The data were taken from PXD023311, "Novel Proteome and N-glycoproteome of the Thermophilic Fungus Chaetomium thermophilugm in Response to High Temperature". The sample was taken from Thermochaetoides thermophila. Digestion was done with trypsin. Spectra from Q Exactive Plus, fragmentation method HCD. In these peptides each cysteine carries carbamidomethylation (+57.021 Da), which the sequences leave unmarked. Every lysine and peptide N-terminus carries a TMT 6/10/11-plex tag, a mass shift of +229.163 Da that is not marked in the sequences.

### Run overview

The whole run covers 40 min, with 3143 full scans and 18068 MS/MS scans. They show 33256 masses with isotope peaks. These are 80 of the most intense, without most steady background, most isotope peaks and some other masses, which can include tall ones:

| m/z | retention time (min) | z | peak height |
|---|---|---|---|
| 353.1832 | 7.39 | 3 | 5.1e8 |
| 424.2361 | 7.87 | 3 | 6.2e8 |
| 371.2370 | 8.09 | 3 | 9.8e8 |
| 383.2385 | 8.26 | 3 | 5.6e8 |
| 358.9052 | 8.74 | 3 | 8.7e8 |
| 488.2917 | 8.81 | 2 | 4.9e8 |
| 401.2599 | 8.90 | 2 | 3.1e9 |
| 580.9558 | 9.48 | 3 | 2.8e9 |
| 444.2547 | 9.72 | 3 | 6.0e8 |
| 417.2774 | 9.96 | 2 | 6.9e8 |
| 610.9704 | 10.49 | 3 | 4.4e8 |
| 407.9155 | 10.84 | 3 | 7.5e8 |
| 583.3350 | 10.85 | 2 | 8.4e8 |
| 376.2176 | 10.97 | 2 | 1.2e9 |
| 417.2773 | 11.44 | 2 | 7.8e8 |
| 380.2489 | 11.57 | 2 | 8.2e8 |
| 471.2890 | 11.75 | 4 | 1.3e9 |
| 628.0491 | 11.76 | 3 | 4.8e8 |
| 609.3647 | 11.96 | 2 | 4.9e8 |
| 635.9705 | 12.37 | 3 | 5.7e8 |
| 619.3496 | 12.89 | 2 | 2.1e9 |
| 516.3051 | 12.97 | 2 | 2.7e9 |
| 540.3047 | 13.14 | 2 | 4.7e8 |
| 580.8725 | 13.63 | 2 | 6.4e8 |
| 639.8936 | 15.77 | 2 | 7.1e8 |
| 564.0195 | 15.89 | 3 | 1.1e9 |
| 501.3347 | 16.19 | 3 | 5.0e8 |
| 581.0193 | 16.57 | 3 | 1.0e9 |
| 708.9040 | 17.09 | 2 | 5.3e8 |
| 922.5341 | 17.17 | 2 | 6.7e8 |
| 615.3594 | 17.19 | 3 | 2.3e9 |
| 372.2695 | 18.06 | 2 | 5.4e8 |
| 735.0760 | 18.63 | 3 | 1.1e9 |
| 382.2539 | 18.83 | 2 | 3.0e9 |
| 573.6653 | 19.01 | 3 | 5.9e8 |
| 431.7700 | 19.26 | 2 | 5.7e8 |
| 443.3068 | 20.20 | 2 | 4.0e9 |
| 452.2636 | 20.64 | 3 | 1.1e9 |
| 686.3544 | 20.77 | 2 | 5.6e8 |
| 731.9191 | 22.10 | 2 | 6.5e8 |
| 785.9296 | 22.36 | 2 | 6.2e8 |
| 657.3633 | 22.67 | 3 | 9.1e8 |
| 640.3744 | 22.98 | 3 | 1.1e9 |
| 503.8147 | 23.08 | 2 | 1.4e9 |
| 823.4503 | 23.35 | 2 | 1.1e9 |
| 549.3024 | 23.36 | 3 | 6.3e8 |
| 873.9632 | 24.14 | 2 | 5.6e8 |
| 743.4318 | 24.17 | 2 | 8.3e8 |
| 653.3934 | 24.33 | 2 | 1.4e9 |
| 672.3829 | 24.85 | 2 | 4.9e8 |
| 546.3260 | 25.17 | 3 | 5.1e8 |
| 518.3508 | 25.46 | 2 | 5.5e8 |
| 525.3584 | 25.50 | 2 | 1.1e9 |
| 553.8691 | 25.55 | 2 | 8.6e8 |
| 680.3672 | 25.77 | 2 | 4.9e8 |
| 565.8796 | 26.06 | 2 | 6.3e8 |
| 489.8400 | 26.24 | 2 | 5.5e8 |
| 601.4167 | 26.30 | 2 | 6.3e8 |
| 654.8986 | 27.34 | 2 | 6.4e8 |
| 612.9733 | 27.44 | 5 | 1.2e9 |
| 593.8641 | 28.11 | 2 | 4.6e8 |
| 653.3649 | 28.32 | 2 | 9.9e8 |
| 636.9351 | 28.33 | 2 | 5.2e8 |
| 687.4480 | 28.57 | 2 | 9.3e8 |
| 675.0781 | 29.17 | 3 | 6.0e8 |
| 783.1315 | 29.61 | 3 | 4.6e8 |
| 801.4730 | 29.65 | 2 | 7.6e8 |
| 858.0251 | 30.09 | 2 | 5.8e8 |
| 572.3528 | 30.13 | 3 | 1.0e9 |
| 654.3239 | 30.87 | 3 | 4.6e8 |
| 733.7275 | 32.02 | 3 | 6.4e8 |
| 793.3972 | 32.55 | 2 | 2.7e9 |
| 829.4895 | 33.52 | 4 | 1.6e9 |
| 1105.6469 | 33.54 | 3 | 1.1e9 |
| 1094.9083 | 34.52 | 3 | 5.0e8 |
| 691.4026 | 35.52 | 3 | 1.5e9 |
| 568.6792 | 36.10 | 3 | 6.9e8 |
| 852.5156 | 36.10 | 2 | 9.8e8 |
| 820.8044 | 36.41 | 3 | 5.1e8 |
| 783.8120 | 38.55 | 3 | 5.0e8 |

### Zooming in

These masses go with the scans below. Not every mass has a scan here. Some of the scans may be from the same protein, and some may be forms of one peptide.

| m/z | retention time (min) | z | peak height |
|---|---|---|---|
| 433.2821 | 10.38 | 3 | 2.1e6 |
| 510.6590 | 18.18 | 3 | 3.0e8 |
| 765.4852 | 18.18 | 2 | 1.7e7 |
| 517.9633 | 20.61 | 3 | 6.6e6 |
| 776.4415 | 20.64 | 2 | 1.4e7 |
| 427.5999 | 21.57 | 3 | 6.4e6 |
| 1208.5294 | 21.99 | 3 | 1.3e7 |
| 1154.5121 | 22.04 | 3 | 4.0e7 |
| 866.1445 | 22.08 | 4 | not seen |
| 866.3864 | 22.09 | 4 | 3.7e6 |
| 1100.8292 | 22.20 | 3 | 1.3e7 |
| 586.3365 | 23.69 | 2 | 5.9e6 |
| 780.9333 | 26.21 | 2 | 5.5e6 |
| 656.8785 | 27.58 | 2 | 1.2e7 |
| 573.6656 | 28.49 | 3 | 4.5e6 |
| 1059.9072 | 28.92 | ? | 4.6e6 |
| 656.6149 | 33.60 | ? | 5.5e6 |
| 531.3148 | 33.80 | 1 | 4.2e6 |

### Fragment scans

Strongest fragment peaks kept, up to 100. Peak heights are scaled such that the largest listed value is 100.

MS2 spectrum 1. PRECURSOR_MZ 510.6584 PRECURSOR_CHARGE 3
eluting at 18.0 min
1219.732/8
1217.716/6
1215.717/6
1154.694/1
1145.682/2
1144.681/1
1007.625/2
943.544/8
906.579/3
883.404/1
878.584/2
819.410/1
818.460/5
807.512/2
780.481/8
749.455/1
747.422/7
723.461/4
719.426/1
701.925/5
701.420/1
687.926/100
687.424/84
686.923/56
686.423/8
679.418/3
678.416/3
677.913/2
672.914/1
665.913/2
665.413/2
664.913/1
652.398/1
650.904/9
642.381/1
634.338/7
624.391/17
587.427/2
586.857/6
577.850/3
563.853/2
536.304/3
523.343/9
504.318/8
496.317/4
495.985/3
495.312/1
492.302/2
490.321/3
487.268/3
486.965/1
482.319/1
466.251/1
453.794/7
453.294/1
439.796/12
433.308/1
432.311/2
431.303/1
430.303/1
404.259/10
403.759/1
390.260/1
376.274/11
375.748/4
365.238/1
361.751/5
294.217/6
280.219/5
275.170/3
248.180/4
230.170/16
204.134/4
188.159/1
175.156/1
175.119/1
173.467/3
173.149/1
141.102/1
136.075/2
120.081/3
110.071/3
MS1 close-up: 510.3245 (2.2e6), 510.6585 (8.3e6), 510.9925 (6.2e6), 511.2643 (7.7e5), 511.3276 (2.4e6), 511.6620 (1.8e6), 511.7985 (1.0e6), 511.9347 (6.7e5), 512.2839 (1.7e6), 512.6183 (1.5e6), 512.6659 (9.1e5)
Interpreted peaks:
376.274  y1
523.343  y2
624.391  y3
723.461  y4
780.481  y5
943.544  y6
587.427  b1
294.217  b1++
375.748  b2++
807.512  b3
404.259  b3++
906.579  b4
453.794  b4++
1007.625  b5
504.318  b5++
1154.694  b6
577.850  b6++
495.312  b5-H2O++
878.584  a4
120.081  immonium F
136.075  immonium Y
230.170  intact tag
Proposed peptide: KYGVTFK
Assignment confidence: 0.99
From: Uncharacterized protein (CTHT_0003710, G0RZP6, Chaetomium thermophilum)

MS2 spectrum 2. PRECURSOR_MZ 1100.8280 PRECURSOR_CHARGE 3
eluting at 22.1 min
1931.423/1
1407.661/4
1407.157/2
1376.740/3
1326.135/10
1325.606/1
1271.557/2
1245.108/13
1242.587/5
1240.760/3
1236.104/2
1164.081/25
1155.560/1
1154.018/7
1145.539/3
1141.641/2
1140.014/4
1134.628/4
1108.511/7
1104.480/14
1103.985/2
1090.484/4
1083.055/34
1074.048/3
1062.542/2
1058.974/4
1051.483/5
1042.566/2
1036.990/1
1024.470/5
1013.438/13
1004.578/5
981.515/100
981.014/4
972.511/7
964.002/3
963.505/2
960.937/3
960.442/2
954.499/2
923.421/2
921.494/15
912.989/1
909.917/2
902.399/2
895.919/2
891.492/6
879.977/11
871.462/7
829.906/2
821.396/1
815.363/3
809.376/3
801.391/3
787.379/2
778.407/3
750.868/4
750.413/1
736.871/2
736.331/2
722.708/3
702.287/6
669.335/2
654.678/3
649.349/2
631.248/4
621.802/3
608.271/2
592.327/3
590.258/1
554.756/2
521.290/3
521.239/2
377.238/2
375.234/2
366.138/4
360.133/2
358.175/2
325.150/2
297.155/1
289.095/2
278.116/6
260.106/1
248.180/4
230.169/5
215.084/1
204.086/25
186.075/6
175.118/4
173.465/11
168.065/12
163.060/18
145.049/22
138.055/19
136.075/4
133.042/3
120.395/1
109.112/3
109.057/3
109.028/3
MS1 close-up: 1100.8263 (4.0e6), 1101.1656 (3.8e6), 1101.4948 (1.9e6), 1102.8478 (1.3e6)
Interpreted peaks:
175.118  y1
375.234  y3
377.238  b1
592.327  b3
778.407  b4
891.492  b5
1004.578  b6
1141.641  b7
750.413  a4
138.055  HexNAc fragment oxonium
168.065  HexNAc-2H2O oxonium
186.075  HexNAc-H2O oxonium
204.086  HexNAc oxonium
366.138  HexHexNAc oxonium
654.678  Y1+++
879.977  Y0++
981.515  Y1++
1083.055  Y2++
1164.081  Y3++
1245.108  Y4++
1326.135  Y5++
230.169  intact tag
Proposed peptide: FNTWLLHN(HexNAc2Hex7)ETVR as its M+1 isotope
Assignment confidence: 0.90
From: Uncharacterized protein (CTHT_0003710, G0RZP6, Chaetomium thermophilum)

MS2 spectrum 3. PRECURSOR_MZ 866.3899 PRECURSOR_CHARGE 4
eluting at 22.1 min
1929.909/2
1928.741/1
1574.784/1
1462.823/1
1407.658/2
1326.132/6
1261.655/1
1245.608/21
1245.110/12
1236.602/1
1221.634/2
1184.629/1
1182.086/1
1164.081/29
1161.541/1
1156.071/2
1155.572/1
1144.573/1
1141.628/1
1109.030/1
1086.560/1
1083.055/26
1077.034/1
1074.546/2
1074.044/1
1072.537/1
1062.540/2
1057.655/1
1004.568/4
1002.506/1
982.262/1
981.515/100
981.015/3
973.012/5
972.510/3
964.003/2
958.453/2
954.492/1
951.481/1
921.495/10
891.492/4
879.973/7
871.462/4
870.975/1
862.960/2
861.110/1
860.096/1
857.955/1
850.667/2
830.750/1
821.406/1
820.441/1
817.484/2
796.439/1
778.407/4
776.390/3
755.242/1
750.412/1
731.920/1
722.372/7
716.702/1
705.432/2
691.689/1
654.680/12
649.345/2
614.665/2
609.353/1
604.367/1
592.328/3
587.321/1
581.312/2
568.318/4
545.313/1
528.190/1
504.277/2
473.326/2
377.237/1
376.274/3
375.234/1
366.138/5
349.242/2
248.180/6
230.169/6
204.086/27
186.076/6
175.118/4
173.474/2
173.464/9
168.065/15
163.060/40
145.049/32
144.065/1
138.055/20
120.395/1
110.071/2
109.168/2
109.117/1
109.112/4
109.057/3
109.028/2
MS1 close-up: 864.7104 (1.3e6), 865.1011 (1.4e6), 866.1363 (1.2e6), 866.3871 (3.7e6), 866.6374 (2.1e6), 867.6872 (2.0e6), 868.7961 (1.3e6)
Interpreted peaks:
175.118  y1
375.234  y3
504.277  y4
377.237  b1
592.328  b3
778.407  b4
891.492  b5
1004.568  b6
1141.628  b7
349.242  a1
750.412  a4
138.055  HexNAc fragment oxonium
144.065  HexNAc fragment oxonium
168.065  HexNAc-2H2O oxonium
186.076  HexNAc-H2O oxonium
204.086  HexNAc oxonium
366.138  HexHexNAc oxonium
528.190  Hex2HexNAc oxonium
654.680  Y1+++
722.372  Y2+++
776.390  Y3+++
879.973  Y0++
981.515  Y1++
1083.055  Y2++
1164.081  Y3++
1245.110  Y4++
1326.132  Y5++
110.071  immonium H
230.169  intact tag
1245.608  Y4++ isotope
Proposed peptide: FNTWLLHN(HexNAc2Hex8)ETVR as its M+1 isotope
Assignment confidence: 0.90
From: Uncharacterized protein (CTHT_0003710, G0RZP6, Chaetomium thermophilum)

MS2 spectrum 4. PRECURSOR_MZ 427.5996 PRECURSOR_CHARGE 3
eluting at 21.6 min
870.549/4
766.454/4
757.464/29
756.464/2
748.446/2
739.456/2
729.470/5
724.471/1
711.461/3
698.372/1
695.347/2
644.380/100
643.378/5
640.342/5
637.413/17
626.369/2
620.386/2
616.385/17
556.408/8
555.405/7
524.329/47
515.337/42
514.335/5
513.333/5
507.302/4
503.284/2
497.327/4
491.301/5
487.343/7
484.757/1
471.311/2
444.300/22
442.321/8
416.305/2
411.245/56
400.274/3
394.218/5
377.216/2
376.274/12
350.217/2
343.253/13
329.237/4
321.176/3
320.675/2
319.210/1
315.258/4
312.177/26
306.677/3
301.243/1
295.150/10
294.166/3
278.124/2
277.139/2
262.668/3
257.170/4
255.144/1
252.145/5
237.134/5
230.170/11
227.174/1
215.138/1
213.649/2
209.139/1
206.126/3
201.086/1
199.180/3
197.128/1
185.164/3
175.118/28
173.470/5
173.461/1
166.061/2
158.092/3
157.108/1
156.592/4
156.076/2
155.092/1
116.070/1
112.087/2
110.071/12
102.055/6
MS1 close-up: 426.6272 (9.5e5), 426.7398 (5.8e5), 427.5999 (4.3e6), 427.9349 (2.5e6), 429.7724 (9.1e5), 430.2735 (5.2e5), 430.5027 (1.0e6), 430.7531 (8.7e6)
Interpreted peaks:
175.118  y1
312.177  y2
156.592  y2++
411.245  y3
206.126  y3++
524.329  y4
262.668  y4++
637.413  y5
319.210  y5++
766.454  y6
343.253  b1
444.300  b2
515.337  b3
644.380  b4
757.464  b5
870.549  b6
157.108  y1-H2O
158.092  y1-NH3
294.166  y2-H2O
295.150  y2-NH3
394.218  y3-NH3
507.302  y4-NH3
620.386  y5-NH3
748.446  y6-H2O
497.327  b3-H2O
626.369  b4-H2O
739.456  b5-H2O
315.258  a1
416.305  a2
487.343  a3
616.385  a4
729.470  a5
199.180  LL-CO internal
201.086  AE internal
209.139  VH-CO internal
227.174  LL internal
237.134  VH internal
350.217  LVH internal
102.055  immonium E
110.071  immonium H
112.087  immonium R-NH3
230.170  intact tag
Proposed peptide: LTAELLVHR
Assignment confidence: 0.99
From: Reverse transcriptase domain-containing protein (CTHT_0008870, G0S062, Chaetomium thermophilum)

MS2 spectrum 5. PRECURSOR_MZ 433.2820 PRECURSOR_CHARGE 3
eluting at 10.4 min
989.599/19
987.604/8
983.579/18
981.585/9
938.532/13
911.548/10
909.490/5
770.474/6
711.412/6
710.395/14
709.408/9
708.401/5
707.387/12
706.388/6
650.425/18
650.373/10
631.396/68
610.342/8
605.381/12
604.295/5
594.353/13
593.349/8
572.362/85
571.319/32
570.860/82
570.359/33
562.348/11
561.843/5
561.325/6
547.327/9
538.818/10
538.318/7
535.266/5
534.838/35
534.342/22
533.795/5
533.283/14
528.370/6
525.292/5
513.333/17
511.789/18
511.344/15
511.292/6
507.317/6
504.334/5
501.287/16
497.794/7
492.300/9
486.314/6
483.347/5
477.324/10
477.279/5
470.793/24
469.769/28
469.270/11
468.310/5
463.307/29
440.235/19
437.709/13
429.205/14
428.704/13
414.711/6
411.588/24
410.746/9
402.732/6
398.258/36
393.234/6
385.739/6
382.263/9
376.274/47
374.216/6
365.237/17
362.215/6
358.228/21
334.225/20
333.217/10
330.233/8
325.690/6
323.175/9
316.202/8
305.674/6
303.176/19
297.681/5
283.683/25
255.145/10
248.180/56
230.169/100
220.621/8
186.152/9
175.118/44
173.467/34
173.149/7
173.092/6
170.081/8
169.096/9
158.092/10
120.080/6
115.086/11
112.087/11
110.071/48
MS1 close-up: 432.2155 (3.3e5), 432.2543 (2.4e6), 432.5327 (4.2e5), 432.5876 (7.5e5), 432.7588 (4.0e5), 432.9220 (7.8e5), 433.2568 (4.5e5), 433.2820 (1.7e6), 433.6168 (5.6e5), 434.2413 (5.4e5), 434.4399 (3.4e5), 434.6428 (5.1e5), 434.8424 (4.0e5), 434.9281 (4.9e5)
Interpreted peaks:
376.274  y1
463.307  y2
534.342  y3
631.396  y4
316.202  y4++
486.314  y7++
398.258  b2
511.344  b3
334.225  b4++
770.474  y5-NH3
385.739  y5-NH3++
483.347  a3
112.087  immonium R-NH3
230.169  intact tag
Proposed peptide: PAIRPASK
Assignment confidence: 0.99
From: Putative bud site selection protein (CTHT_0023130, G0S4Q2, Chaetomium thermophilum)

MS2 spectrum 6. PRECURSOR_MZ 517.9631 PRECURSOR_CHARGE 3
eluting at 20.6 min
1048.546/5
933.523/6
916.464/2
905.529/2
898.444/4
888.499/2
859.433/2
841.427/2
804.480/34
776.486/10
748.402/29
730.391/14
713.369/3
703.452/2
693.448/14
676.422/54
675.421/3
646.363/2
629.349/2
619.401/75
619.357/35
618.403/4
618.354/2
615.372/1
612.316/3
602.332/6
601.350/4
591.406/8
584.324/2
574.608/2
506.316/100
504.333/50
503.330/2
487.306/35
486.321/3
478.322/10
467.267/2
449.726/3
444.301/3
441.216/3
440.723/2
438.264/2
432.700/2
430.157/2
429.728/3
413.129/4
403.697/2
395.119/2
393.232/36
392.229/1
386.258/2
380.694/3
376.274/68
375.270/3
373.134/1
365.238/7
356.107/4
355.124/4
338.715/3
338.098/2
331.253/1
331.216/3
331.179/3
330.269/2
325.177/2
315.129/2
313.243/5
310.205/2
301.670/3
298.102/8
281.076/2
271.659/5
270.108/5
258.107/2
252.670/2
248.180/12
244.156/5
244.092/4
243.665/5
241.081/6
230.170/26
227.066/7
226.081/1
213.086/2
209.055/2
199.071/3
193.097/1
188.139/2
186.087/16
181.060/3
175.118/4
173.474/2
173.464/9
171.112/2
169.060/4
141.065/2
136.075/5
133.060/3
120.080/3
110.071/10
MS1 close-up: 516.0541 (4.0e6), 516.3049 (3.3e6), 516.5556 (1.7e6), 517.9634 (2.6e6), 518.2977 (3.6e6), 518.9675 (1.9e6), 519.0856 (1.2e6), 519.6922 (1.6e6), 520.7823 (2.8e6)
Interpreted peaks:
376.274  y1
504.333  y2
252.670  y2++
619.357  y3
748.402  y4
393.232  b1
506.316  b2
619.401  b3
676.422  b4
804.480  b5
933.523  b6
1048.546  b7
486.321  y2-H2O
487.306  y2-NH3
244.156  y2-NH3++
601.350  y3-H2O
602.332  y3-NH3
301.670  y3-NH3++
730.391  y4-H2O
859.433  y5-NH3
429.728  y5-H2O++
365.238  a1
478.322  a2
591.406  a3
776.486  a5
905.529  a6
171.112  LG internal
186.087  GQ internal
244.092  DQ internal
258.107  QE internal
315.129  GQE internal
355.124  QED-H2O internal
373.134  QED internal
430.157  GQED internal
136.075  immonium Y
230.170  intact tag
Proposed peptide: YLLGQEDQK
Assignment confidence: 0.99
From: D-arabinono-1,4-lactone oxidase (CTHT_0014270, G0S1N8, Chaetomium thermophilum)

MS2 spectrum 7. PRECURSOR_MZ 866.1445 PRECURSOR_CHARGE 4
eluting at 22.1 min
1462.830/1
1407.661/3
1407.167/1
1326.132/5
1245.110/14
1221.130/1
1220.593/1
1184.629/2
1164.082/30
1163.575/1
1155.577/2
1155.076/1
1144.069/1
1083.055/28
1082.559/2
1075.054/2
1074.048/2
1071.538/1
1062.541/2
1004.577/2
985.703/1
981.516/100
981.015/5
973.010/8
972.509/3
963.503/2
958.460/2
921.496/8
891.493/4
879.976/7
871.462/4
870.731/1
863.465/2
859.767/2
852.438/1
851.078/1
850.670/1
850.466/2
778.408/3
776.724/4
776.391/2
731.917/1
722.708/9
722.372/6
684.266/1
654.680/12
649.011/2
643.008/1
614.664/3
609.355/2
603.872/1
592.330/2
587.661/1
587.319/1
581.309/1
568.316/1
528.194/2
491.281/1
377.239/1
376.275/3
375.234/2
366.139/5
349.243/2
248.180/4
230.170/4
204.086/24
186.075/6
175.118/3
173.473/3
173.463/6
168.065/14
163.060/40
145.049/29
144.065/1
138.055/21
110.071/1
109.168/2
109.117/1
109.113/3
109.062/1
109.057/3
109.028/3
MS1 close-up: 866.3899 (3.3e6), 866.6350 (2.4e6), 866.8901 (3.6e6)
Interpreted peaks:
175.118  y1
375.234  y3
377.239  b1
491.281  b2
592.330  b3
778.408  b4
891.493  b5
1004.577  b6
349.243  a1
138.055  HexNAc fragment oxonium
144.065  HexNAc fragment oxonium
168.065  HexNAc-2H2O oxonium
186.075  HexNAc-H2O oxonium
204.086  HexNAc oxonium
366.139  HexHexNAc oxonium
528.194  Hex2HexNAc oxonium
654.680  Y1+++
722.372  Y2+++
776.391  Y3+++
879.976  Y0++
981.516  Y1++
1083.055  Y2++
1164.082  Y3++
1245.110  Y4++
1326.132  Y5++
110.071  immonium H
230.170  intact tag
722.708  Y2+++ isotope
776.724  Y3+++ isotope
Proposed peptide: FNTWLLHNETVR carrying about 1703 Da of N-glycan of unsettled composition
Assignment confidence: 0.90
From: Uncharacterized protein (CTHT_0003710, G0RZP6, Chaetomium thermophilum)

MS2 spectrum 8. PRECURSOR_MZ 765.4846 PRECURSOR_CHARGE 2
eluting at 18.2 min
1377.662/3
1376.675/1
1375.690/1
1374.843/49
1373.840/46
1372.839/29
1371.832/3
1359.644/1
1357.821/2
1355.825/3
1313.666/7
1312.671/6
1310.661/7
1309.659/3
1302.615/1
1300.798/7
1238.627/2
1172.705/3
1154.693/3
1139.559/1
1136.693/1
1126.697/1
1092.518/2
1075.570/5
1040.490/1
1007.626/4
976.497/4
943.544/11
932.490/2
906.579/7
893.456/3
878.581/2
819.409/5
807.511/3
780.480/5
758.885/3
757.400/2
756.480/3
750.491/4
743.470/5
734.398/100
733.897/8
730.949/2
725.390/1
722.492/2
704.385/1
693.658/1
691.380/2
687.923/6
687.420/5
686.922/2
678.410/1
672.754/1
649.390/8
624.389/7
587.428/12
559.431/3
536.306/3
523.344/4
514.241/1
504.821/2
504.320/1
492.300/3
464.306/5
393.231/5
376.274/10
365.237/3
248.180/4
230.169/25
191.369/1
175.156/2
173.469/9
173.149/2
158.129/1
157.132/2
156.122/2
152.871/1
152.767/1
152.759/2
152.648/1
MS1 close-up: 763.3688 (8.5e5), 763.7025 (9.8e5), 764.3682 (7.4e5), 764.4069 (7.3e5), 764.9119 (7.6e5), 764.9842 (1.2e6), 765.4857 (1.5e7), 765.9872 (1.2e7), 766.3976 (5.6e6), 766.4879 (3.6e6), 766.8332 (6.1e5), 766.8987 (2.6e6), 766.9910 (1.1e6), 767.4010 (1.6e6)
The same neutral mass as scan 1, in a different charge state and at about the same time. The peaks in common include scan 1's b5, b5++, b6, y1, y2, y3, y5 and y6.
Interpreted peaks:
376.274  y1
523.344  y2
624.389  y3
780.480  y5
943.544  y6
587.428  b1
750.491  b2
807.511  b3
906.579  b4
1007.626  b5
504.320  b5++
1154.693  b6
1136.693  b6-H2O
559.431  a1
722.492  a2
878.581  a4
1126.697  a6
756.480  parent-H2O++
230.169  intact tag
Proposed peptide: KYGVTFK
Assignment confidence: 0.99
From: Uncharacterized protein (CTHT_0003710, G0RZP6, Chaetomium thermophilum)
Further peaks fit a co-eluting peptide: YVM(ox)EDLCK/2 at m/z 766.40, with b2 492.300, y2 536.306, y3 649.390, y5 893.456, y6 1040.490, y7 1139.559

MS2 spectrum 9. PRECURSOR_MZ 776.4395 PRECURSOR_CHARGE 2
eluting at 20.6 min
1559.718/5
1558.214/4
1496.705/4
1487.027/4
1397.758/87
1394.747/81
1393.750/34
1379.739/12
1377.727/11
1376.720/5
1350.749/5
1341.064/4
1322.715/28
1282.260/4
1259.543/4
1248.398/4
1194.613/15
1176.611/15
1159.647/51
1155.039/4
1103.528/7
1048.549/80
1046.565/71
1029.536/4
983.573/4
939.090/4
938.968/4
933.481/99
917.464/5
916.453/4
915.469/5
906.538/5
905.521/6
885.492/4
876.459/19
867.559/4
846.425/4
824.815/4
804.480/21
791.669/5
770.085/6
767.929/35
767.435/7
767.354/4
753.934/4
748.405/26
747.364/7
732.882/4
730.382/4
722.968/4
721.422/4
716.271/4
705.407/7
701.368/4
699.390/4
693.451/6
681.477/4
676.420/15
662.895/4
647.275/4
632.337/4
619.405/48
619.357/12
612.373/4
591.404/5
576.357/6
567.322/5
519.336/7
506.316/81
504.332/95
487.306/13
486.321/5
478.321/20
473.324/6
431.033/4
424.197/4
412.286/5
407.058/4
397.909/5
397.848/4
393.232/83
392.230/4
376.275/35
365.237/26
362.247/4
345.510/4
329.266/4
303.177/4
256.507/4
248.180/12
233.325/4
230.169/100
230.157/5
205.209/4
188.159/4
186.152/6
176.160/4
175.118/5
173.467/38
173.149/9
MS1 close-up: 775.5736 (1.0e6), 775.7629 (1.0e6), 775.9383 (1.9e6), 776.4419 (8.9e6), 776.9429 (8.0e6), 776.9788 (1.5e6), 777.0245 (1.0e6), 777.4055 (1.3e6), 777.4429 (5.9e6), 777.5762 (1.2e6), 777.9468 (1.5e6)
Same neutral mass as scan 6, at another charge and at about the same time. Shared peaks include that scan's b3, b4, b5, b7, y1, y2, y3 and y4.
Interpreted peaks:
376.275  y1
504.332  y2
619.357  y3
748.405  y4
876.459  y5
933.481  y6
1046.565  y7
1159.647  y8
393.232  b1
506.316  b2
619.405  b3
676.420  b4
804.480  b5
1048.549  b7
1176.611  b8
486.321  y2-H2O
487.306  y2-NH3
915.469  y6-H2O
916.453  y6-NH3
1029.536  y7-NH3
365.237  a1
478.321  a2
591.404  a3
767.435  parent-H2O++
767.929  parent-NH3++
230.169  intact tag
Proposed peptide: YLLGQEDQK
Assignment confidence: 0.99
From: D-arabinono-1,4-lactone oxidase (CTHT_0014270, G0S1N8, Chaetomium thermophilum)

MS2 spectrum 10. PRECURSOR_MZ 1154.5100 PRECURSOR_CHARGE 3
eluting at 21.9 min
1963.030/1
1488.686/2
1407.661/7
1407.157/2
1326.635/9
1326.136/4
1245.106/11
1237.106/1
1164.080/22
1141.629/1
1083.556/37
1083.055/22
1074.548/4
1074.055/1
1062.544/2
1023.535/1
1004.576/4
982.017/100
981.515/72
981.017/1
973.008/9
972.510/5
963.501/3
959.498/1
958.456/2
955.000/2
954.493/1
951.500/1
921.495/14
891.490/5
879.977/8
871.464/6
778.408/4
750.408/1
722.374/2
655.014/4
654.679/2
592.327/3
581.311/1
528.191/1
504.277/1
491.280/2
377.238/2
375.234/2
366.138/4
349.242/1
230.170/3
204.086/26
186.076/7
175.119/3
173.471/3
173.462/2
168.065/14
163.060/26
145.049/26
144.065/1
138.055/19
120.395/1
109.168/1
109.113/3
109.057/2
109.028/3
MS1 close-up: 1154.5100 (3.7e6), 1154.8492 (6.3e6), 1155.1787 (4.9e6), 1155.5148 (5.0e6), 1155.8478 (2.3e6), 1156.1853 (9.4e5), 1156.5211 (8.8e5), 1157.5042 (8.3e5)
Interpreted peaks:
175.119  y1
375.234  y3
504.277  y4
377.238  b1
491.280  b2
592.327  b3
778.408  b4
891.490  b5
1004.576  b6
1141.629  b7
349.242  a1
750.408  a4
138.055  HexNAc fragment oxonium
144.065  HexNAc fragment oxonium
168.065  HexNAc-2H2O oxonium
186.076  HexNAc-H2O oxonium
204.086  HexNAc oxonium
366.138  HexHexNAc oxonium
528.191  Hex2HexNAc oxonium
654.679  Y1+++
722.374  Y2+++
879.977  Y0++
981.515  Y1++
1083.055  Y2++
1164.080  Y3++
1245.106  Y4++
1326.136  Y5++
230.170  intact tag
655.014  Y1+++ isotope
982.017  Y1++ isotope
1083.556  Y2++ isotope
1326.635  Y5++ isotope
Proposed peptide: FNTWLLHN(HexNAc2Hex8)ETVR
Assignment confidence: 0.90
From: Uncharacterized protein (CTHT_0003710, G0RZP6, Chaetomium thermophilum)

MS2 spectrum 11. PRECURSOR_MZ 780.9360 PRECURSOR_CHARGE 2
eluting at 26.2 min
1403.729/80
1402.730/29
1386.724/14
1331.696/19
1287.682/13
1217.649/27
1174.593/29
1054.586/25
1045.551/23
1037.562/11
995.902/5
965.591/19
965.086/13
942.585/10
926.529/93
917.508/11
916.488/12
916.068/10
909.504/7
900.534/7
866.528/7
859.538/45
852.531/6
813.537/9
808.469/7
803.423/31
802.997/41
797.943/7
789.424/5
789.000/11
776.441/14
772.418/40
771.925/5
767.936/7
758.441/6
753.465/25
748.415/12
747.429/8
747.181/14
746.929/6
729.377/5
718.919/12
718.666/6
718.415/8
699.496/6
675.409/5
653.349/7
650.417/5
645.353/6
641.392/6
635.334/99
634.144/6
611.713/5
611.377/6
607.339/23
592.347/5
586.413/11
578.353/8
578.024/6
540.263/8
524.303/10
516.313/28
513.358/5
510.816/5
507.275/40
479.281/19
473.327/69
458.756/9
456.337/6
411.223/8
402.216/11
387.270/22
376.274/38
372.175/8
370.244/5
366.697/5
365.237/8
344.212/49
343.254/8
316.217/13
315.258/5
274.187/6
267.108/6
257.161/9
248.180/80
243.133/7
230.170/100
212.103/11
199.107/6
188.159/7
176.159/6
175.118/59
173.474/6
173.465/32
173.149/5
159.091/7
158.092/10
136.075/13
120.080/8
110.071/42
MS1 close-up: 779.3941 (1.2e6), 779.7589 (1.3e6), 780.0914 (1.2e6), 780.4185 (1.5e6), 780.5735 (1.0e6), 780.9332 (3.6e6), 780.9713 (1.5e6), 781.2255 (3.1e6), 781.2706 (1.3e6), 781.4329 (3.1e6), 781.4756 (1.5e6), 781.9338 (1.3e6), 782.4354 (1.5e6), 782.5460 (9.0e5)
Interpreted peaks:
175.118  y1
274.187  y2
387.270  y3
516.313  y4
645.353  y5
758.441  y6
926.529  y8
1054.586  y9
1217.649  y10
344.212  b1
507.275  b2
635.334  b3
803.423  b5
1045.551  b7
1174.593  b8
1287.682  b9
158.092  y1-NH3
257.161  y2-NH3
370.244  y3-NH3
909.504  y8-NH3
1037.562  y9-NH3
316.217  a1
479.281  a2
607.339  a3
771.925  parent-H2O++
772.418  parent-NH3++
243.133  LE internal
372.175  LEE internal
411.223  PALE internal
540.263  PALEE internal
653.349  PALEEL internal
136.075  immonium Y
230.170  intact tag
Proposed peptide: NYQPALEELVR
Assignment confidence: 0.90
From: Putative nucleotide exchange factor (CTHT_0062080, G0SE16, Chaetomium thermophilum)

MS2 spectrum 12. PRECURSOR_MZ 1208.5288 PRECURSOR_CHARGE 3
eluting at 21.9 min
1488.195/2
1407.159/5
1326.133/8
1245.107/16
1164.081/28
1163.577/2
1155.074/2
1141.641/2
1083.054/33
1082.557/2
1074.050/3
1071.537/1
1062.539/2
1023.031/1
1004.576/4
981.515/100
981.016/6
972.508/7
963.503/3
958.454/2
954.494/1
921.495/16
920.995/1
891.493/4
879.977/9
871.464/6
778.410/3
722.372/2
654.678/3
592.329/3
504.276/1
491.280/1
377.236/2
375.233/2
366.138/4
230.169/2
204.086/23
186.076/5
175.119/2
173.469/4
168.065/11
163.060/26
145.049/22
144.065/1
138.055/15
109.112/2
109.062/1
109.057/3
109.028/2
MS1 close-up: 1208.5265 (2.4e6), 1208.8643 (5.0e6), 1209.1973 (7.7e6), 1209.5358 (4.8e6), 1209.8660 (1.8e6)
Interpreted peaks:
175.119  y1
375.233  y3
504.276  y4
377.236  b1
491.280  b2
592.329  b3
778.410  b4
891.493  b5
1004.576  b6
1141.641  b7
138.055  HexNAc fragment oxonium
144.065  HexNAc fragment oxonium
168.065  HexNAc-2H2O oxonium
186.076  HexNAc-H2O oxonium
204.086  HexNAc oxonium
366.138  HexHexNAc oxonium
654.678  Y1+++
722.372  Y2+++
879.977  Y0++
981.515  Y1++
1083.054  Y2++
1164.081  Y3++
1245.107  Y4++
1326.133  Y5++
230.169  intact tag
Proposed peptide: FNTWLLHN(HexNAc2Hex9)ETVR
Assignment confidence: 0.90
From: Uncharacterized protein (CTHT_0003710, G0RZP6, Chaetomium thermophilum)

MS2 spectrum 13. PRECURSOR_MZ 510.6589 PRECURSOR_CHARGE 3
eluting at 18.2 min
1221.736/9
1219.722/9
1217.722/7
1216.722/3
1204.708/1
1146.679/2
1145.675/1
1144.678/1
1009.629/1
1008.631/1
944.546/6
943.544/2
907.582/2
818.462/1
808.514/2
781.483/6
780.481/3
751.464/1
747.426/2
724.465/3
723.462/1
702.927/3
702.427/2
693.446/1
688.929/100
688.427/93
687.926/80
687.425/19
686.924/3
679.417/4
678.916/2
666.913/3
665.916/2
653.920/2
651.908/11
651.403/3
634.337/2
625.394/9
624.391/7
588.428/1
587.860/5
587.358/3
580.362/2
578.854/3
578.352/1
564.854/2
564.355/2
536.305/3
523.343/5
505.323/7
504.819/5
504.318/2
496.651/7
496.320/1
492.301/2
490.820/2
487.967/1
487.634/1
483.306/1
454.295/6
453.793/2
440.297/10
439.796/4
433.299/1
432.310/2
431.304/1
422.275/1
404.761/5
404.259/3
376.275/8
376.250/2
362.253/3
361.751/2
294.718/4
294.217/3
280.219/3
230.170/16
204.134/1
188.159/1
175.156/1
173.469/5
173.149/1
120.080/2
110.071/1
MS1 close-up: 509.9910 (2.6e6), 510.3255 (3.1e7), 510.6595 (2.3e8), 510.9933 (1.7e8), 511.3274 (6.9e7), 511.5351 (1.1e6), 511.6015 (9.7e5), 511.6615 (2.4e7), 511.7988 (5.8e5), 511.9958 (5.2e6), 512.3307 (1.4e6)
Same neutral mass as scan 8, in a different charge state and at about the same time. Recurring here: that scan's b5++, y1, y2, y3, y5 and y6.
Interpreted peaks:
376.275  y1
523.343  y2
624.391  y3
723.462  y4
780.481  y5
943.544  y6
294.217  b1++
404.259  b3++
453.793  b4++
504.318  b5++
120.080  immonium F
230.170  intact tag
Proposed peptide: KYGVTFK
Assignment confidence: 0.90
From: Uncharacterized protein (CTHT_0003710, G0RZP6, Chaetomium thermophilum)

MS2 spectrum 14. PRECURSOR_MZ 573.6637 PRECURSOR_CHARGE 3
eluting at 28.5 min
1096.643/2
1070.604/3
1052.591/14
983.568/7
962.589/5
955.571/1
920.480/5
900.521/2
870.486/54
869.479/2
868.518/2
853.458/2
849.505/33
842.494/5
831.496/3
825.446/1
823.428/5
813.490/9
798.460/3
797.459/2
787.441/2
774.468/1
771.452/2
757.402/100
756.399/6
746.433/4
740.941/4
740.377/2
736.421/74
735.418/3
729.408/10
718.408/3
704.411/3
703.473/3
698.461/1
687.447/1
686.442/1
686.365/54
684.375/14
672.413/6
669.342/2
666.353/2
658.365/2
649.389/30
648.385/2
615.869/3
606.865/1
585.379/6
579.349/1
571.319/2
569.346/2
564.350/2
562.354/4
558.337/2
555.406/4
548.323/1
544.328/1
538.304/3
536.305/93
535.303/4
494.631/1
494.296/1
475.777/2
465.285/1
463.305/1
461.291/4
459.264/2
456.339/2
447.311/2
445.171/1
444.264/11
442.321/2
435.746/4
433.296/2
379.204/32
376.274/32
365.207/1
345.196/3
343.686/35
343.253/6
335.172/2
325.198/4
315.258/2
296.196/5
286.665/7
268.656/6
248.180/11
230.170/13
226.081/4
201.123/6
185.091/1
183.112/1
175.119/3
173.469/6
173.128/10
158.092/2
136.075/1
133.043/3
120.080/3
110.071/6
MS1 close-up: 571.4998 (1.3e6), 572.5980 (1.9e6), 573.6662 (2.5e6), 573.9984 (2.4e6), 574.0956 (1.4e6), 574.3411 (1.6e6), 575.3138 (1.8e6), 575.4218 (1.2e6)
Interpreted peaks:
376.274  y1
536.305  y2
268.656  y2++
649.389  y3
325.198  y3++
736.421  y4
849.505  y5
962.589  y6
345.196  b1
444.264  b2
686.365  b4
757.402  b5
870.486  b6
983.568  b7
1070.604  b8
718.408  y4-H2O
831.496  y5-H2O
669.342  b4-NH3
740.377  b5-NH3
853.458  b6-NH3
1052.591  b8-H2O
544.328  a3
729.408  a5
842.494  a6
955.571  a7
173.128  LS-CO internal
183.112  LS-H2O internal
201.123  LS internal
133.043  immonium C(cam)
230.170  intact tag
Proposed peptide: DVQNALLSLCK
Assignment confidence: 0.99
From: Reverse transcriptase domain-containing protein (CTHT_0008870, G0S062, Chaetomium thermophilum)

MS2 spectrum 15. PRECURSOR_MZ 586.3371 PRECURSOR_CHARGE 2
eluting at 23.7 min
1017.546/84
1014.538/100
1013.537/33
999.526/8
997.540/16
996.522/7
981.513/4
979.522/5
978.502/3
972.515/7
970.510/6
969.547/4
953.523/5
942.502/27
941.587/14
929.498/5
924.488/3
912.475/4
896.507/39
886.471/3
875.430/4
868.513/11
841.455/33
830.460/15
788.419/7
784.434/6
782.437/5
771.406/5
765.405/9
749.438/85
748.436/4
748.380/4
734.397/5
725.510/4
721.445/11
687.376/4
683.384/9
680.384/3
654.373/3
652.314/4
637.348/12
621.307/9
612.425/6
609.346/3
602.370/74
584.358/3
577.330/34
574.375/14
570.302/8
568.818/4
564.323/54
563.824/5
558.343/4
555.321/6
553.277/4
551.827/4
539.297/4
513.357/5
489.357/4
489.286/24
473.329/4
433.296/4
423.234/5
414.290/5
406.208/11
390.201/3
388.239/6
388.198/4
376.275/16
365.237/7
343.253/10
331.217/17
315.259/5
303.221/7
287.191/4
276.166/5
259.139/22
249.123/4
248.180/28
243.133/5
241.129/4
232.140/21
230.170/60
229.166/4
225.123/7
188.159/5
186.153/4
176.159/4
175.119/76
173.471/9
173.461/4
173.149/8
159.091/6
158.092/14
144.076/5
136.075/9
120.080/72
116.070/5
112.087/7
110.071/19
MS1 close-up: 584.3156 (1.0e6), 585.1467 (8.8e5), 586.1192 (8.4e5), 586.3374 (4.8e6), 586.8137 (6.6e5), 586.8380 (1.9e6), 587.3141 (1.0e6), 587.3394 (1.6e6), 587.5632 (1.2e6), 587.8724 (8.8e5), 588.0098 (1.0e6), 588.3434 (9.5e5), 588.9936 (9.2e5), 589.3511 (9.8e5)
Interpreted peaks:
175.119  y1
276.166  y2
423.234  y3
570.302  y4
683.384  y5
784.434  y6
841.455  y7
331.217  b1
388.239  b2
489.286  b3
602.370  b4
749.438  b5
896.507  b6
158.092  y1-NH3
259.139  y2-NH3
406.208  y3-NH3
553.277  y4-NH3
584.358  b4-H2O
303.221  a1
574.375  a4
721.445  a5
868.513  a6
577.330  parent-H2O++
249.123  FT internal
112.087  immonium R-NH3
120.080  immonium F
230.170  intact tag
Proposed peptide: TGTIFFTR
Assignment confidence: 0.99
From: Protein SSH4 (CTHT_0068130, G0SGZ7, Chaetomium thermophilum)

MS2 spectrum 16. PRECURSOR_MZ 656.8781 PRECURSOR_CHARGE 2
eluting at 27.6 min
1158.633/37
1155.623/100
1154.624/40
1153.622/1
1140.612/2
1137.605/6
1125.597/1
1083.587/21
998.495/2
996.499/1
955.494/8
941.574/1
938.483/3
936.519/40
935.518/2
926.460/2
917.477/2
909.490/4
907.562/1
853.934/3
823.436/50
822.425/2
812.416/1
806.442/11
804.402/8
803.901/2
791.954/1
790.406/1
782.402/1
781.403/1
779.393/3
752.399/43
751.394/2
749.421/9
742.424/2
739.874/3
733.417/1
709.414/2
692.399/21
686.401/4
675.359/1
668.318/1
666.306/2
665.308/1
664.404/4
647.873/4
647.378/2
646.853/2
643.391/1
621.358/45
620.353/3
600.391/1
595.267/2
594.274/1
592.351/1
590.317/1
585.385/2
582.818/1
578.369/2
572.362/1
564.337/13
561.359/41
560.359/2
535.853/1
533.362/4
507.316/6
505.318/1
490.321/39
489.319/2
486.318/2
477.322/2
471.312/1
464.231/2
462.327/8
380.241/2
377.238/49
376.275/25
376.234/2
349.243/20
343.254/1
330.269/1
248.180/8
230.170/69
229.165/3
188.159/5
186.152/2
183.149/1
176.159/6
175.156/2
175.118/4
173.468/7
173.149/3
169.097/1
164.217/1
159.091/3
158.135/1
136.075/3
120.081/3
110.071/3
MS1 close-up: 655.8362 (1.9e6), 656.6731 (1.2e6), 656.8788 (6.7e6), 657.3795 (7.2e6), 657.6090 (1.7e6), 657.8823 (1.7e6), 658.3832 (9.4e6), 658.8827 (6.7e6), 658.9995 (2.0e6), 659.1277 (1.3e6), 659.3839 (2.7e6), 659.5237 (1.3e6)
Interpreted peaks:
376.275  y1
507.316  y2
564.337  y3
621.358  y4
752.399  y5
823.436  y6
936.519  y7
377.238  b1
490.321  b2
561.359  b3
692.399  b4
749.421  b5
806.442  b6
349.243  a1
462.327  a2
533.362  a3
664.404  a4
647.873  parent-H2O++
120.081  immonium F
230.170  intact tag
Proposed peptide: FLAMGGMK
Assignment confidence: 0.99
From: Putative nucleotide exchange factor (CTHT_0062080, G0SE16, Chaetomium thermophilum)

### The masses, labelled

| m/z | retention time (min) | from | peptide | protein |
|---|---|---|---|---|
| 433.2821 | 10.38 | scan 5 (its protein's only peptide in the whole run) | PAIRPASK | Putative bud site selection protein (G0S4Q2) (rests on one peptide) |
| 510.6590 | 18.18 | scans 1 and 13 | KYGVTFK | Uncharacterized protein (G0RZP6) |
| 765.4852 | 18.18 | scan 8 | KYGVTFK | Uncharacterized protein (G0RZP6) |
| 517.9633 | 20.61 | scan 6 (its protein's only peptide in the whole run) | YLLGQEDQK | D-arabinono-1,4-lactone oxidase (G0S1N8) (rests on one peptide) |
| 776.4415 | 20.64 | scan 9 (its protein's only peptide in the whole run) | YLLGQEDQK | D-arabinono-1,4-lactone oxidase (G0S1N8) (rests on one peptide) |
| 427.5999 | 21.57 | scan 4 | LTAELLVHR | Reverse transcriptase domain-containing protein (G0S062) |
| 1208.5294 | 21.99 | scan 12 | FNTWLLHN(HexNAc2Hex9)ETVR | Uncharacterized protein (G0RZP6) |
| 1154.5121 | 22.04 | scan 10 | FNTWLLHN(HexNAc2Hex8)ETVR | Uncharacterized protein (G0RZP6) |
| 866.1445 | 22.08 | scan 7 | FNTWLLHNETVR with an N-glycan of about 1703 Da, composition not settled | Uncharacterized protein (G0RZP6) |
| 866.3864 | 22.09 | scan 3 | FNTWLLHN(HexNAc2Hex8)ETVR as its M+1 isotope | Uncharacterized protein (G0RZP6) |
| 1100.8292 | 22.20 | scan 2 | FNTWLLHN(HexNAc2Hex7)ETVR as its M+1 isotope | Uncharacterized protein (G0RZP6) |
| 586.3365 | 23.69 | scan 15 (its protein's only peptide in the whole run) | TGTIFFTR | Protein SSH4 (G0SGZ7) (rests on one peptide) |
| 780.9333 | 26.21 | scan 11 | NYQPALEELVR | Putative nucleotide exchange factor (G0SE16) |
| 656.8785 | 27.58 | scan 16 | FLAMGGMK | Putative nucleotide exchange factor (G0SE16) |
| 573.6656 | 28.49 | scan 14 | DVQNALLSLCK | Reverse transcriptase domain-containing protein (G0S062) |
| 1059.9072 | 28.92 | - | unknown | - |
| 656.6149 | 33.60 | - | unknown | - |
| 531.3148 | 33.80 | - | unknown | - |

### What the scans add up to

- Scans 1, 2, 3, 7, 8, 10, 12 and 13: 2 peptides of Uncharacterized protein (CTHT_0003710, G0RZP6, Chaetomium thermophilum). These scans cover residues 153-164 and 181-187 of its 344 residues.
- Scans 4 and 14: 2 peptides of Reverse transcriptase domain-containing protein (CTHT_0008870, G0S062, Chaetomium thermophilum). These scans cover residues 424-432 and 849-859 of its 914 residues.
- Scans 11 and 16: 2 peptides of Putative nucleotide exchange factor (CTHT_0062080, G0SE16, Chaetomium thermophilum). These scans cover residues 160-167 and 196-206 of its 252 residues.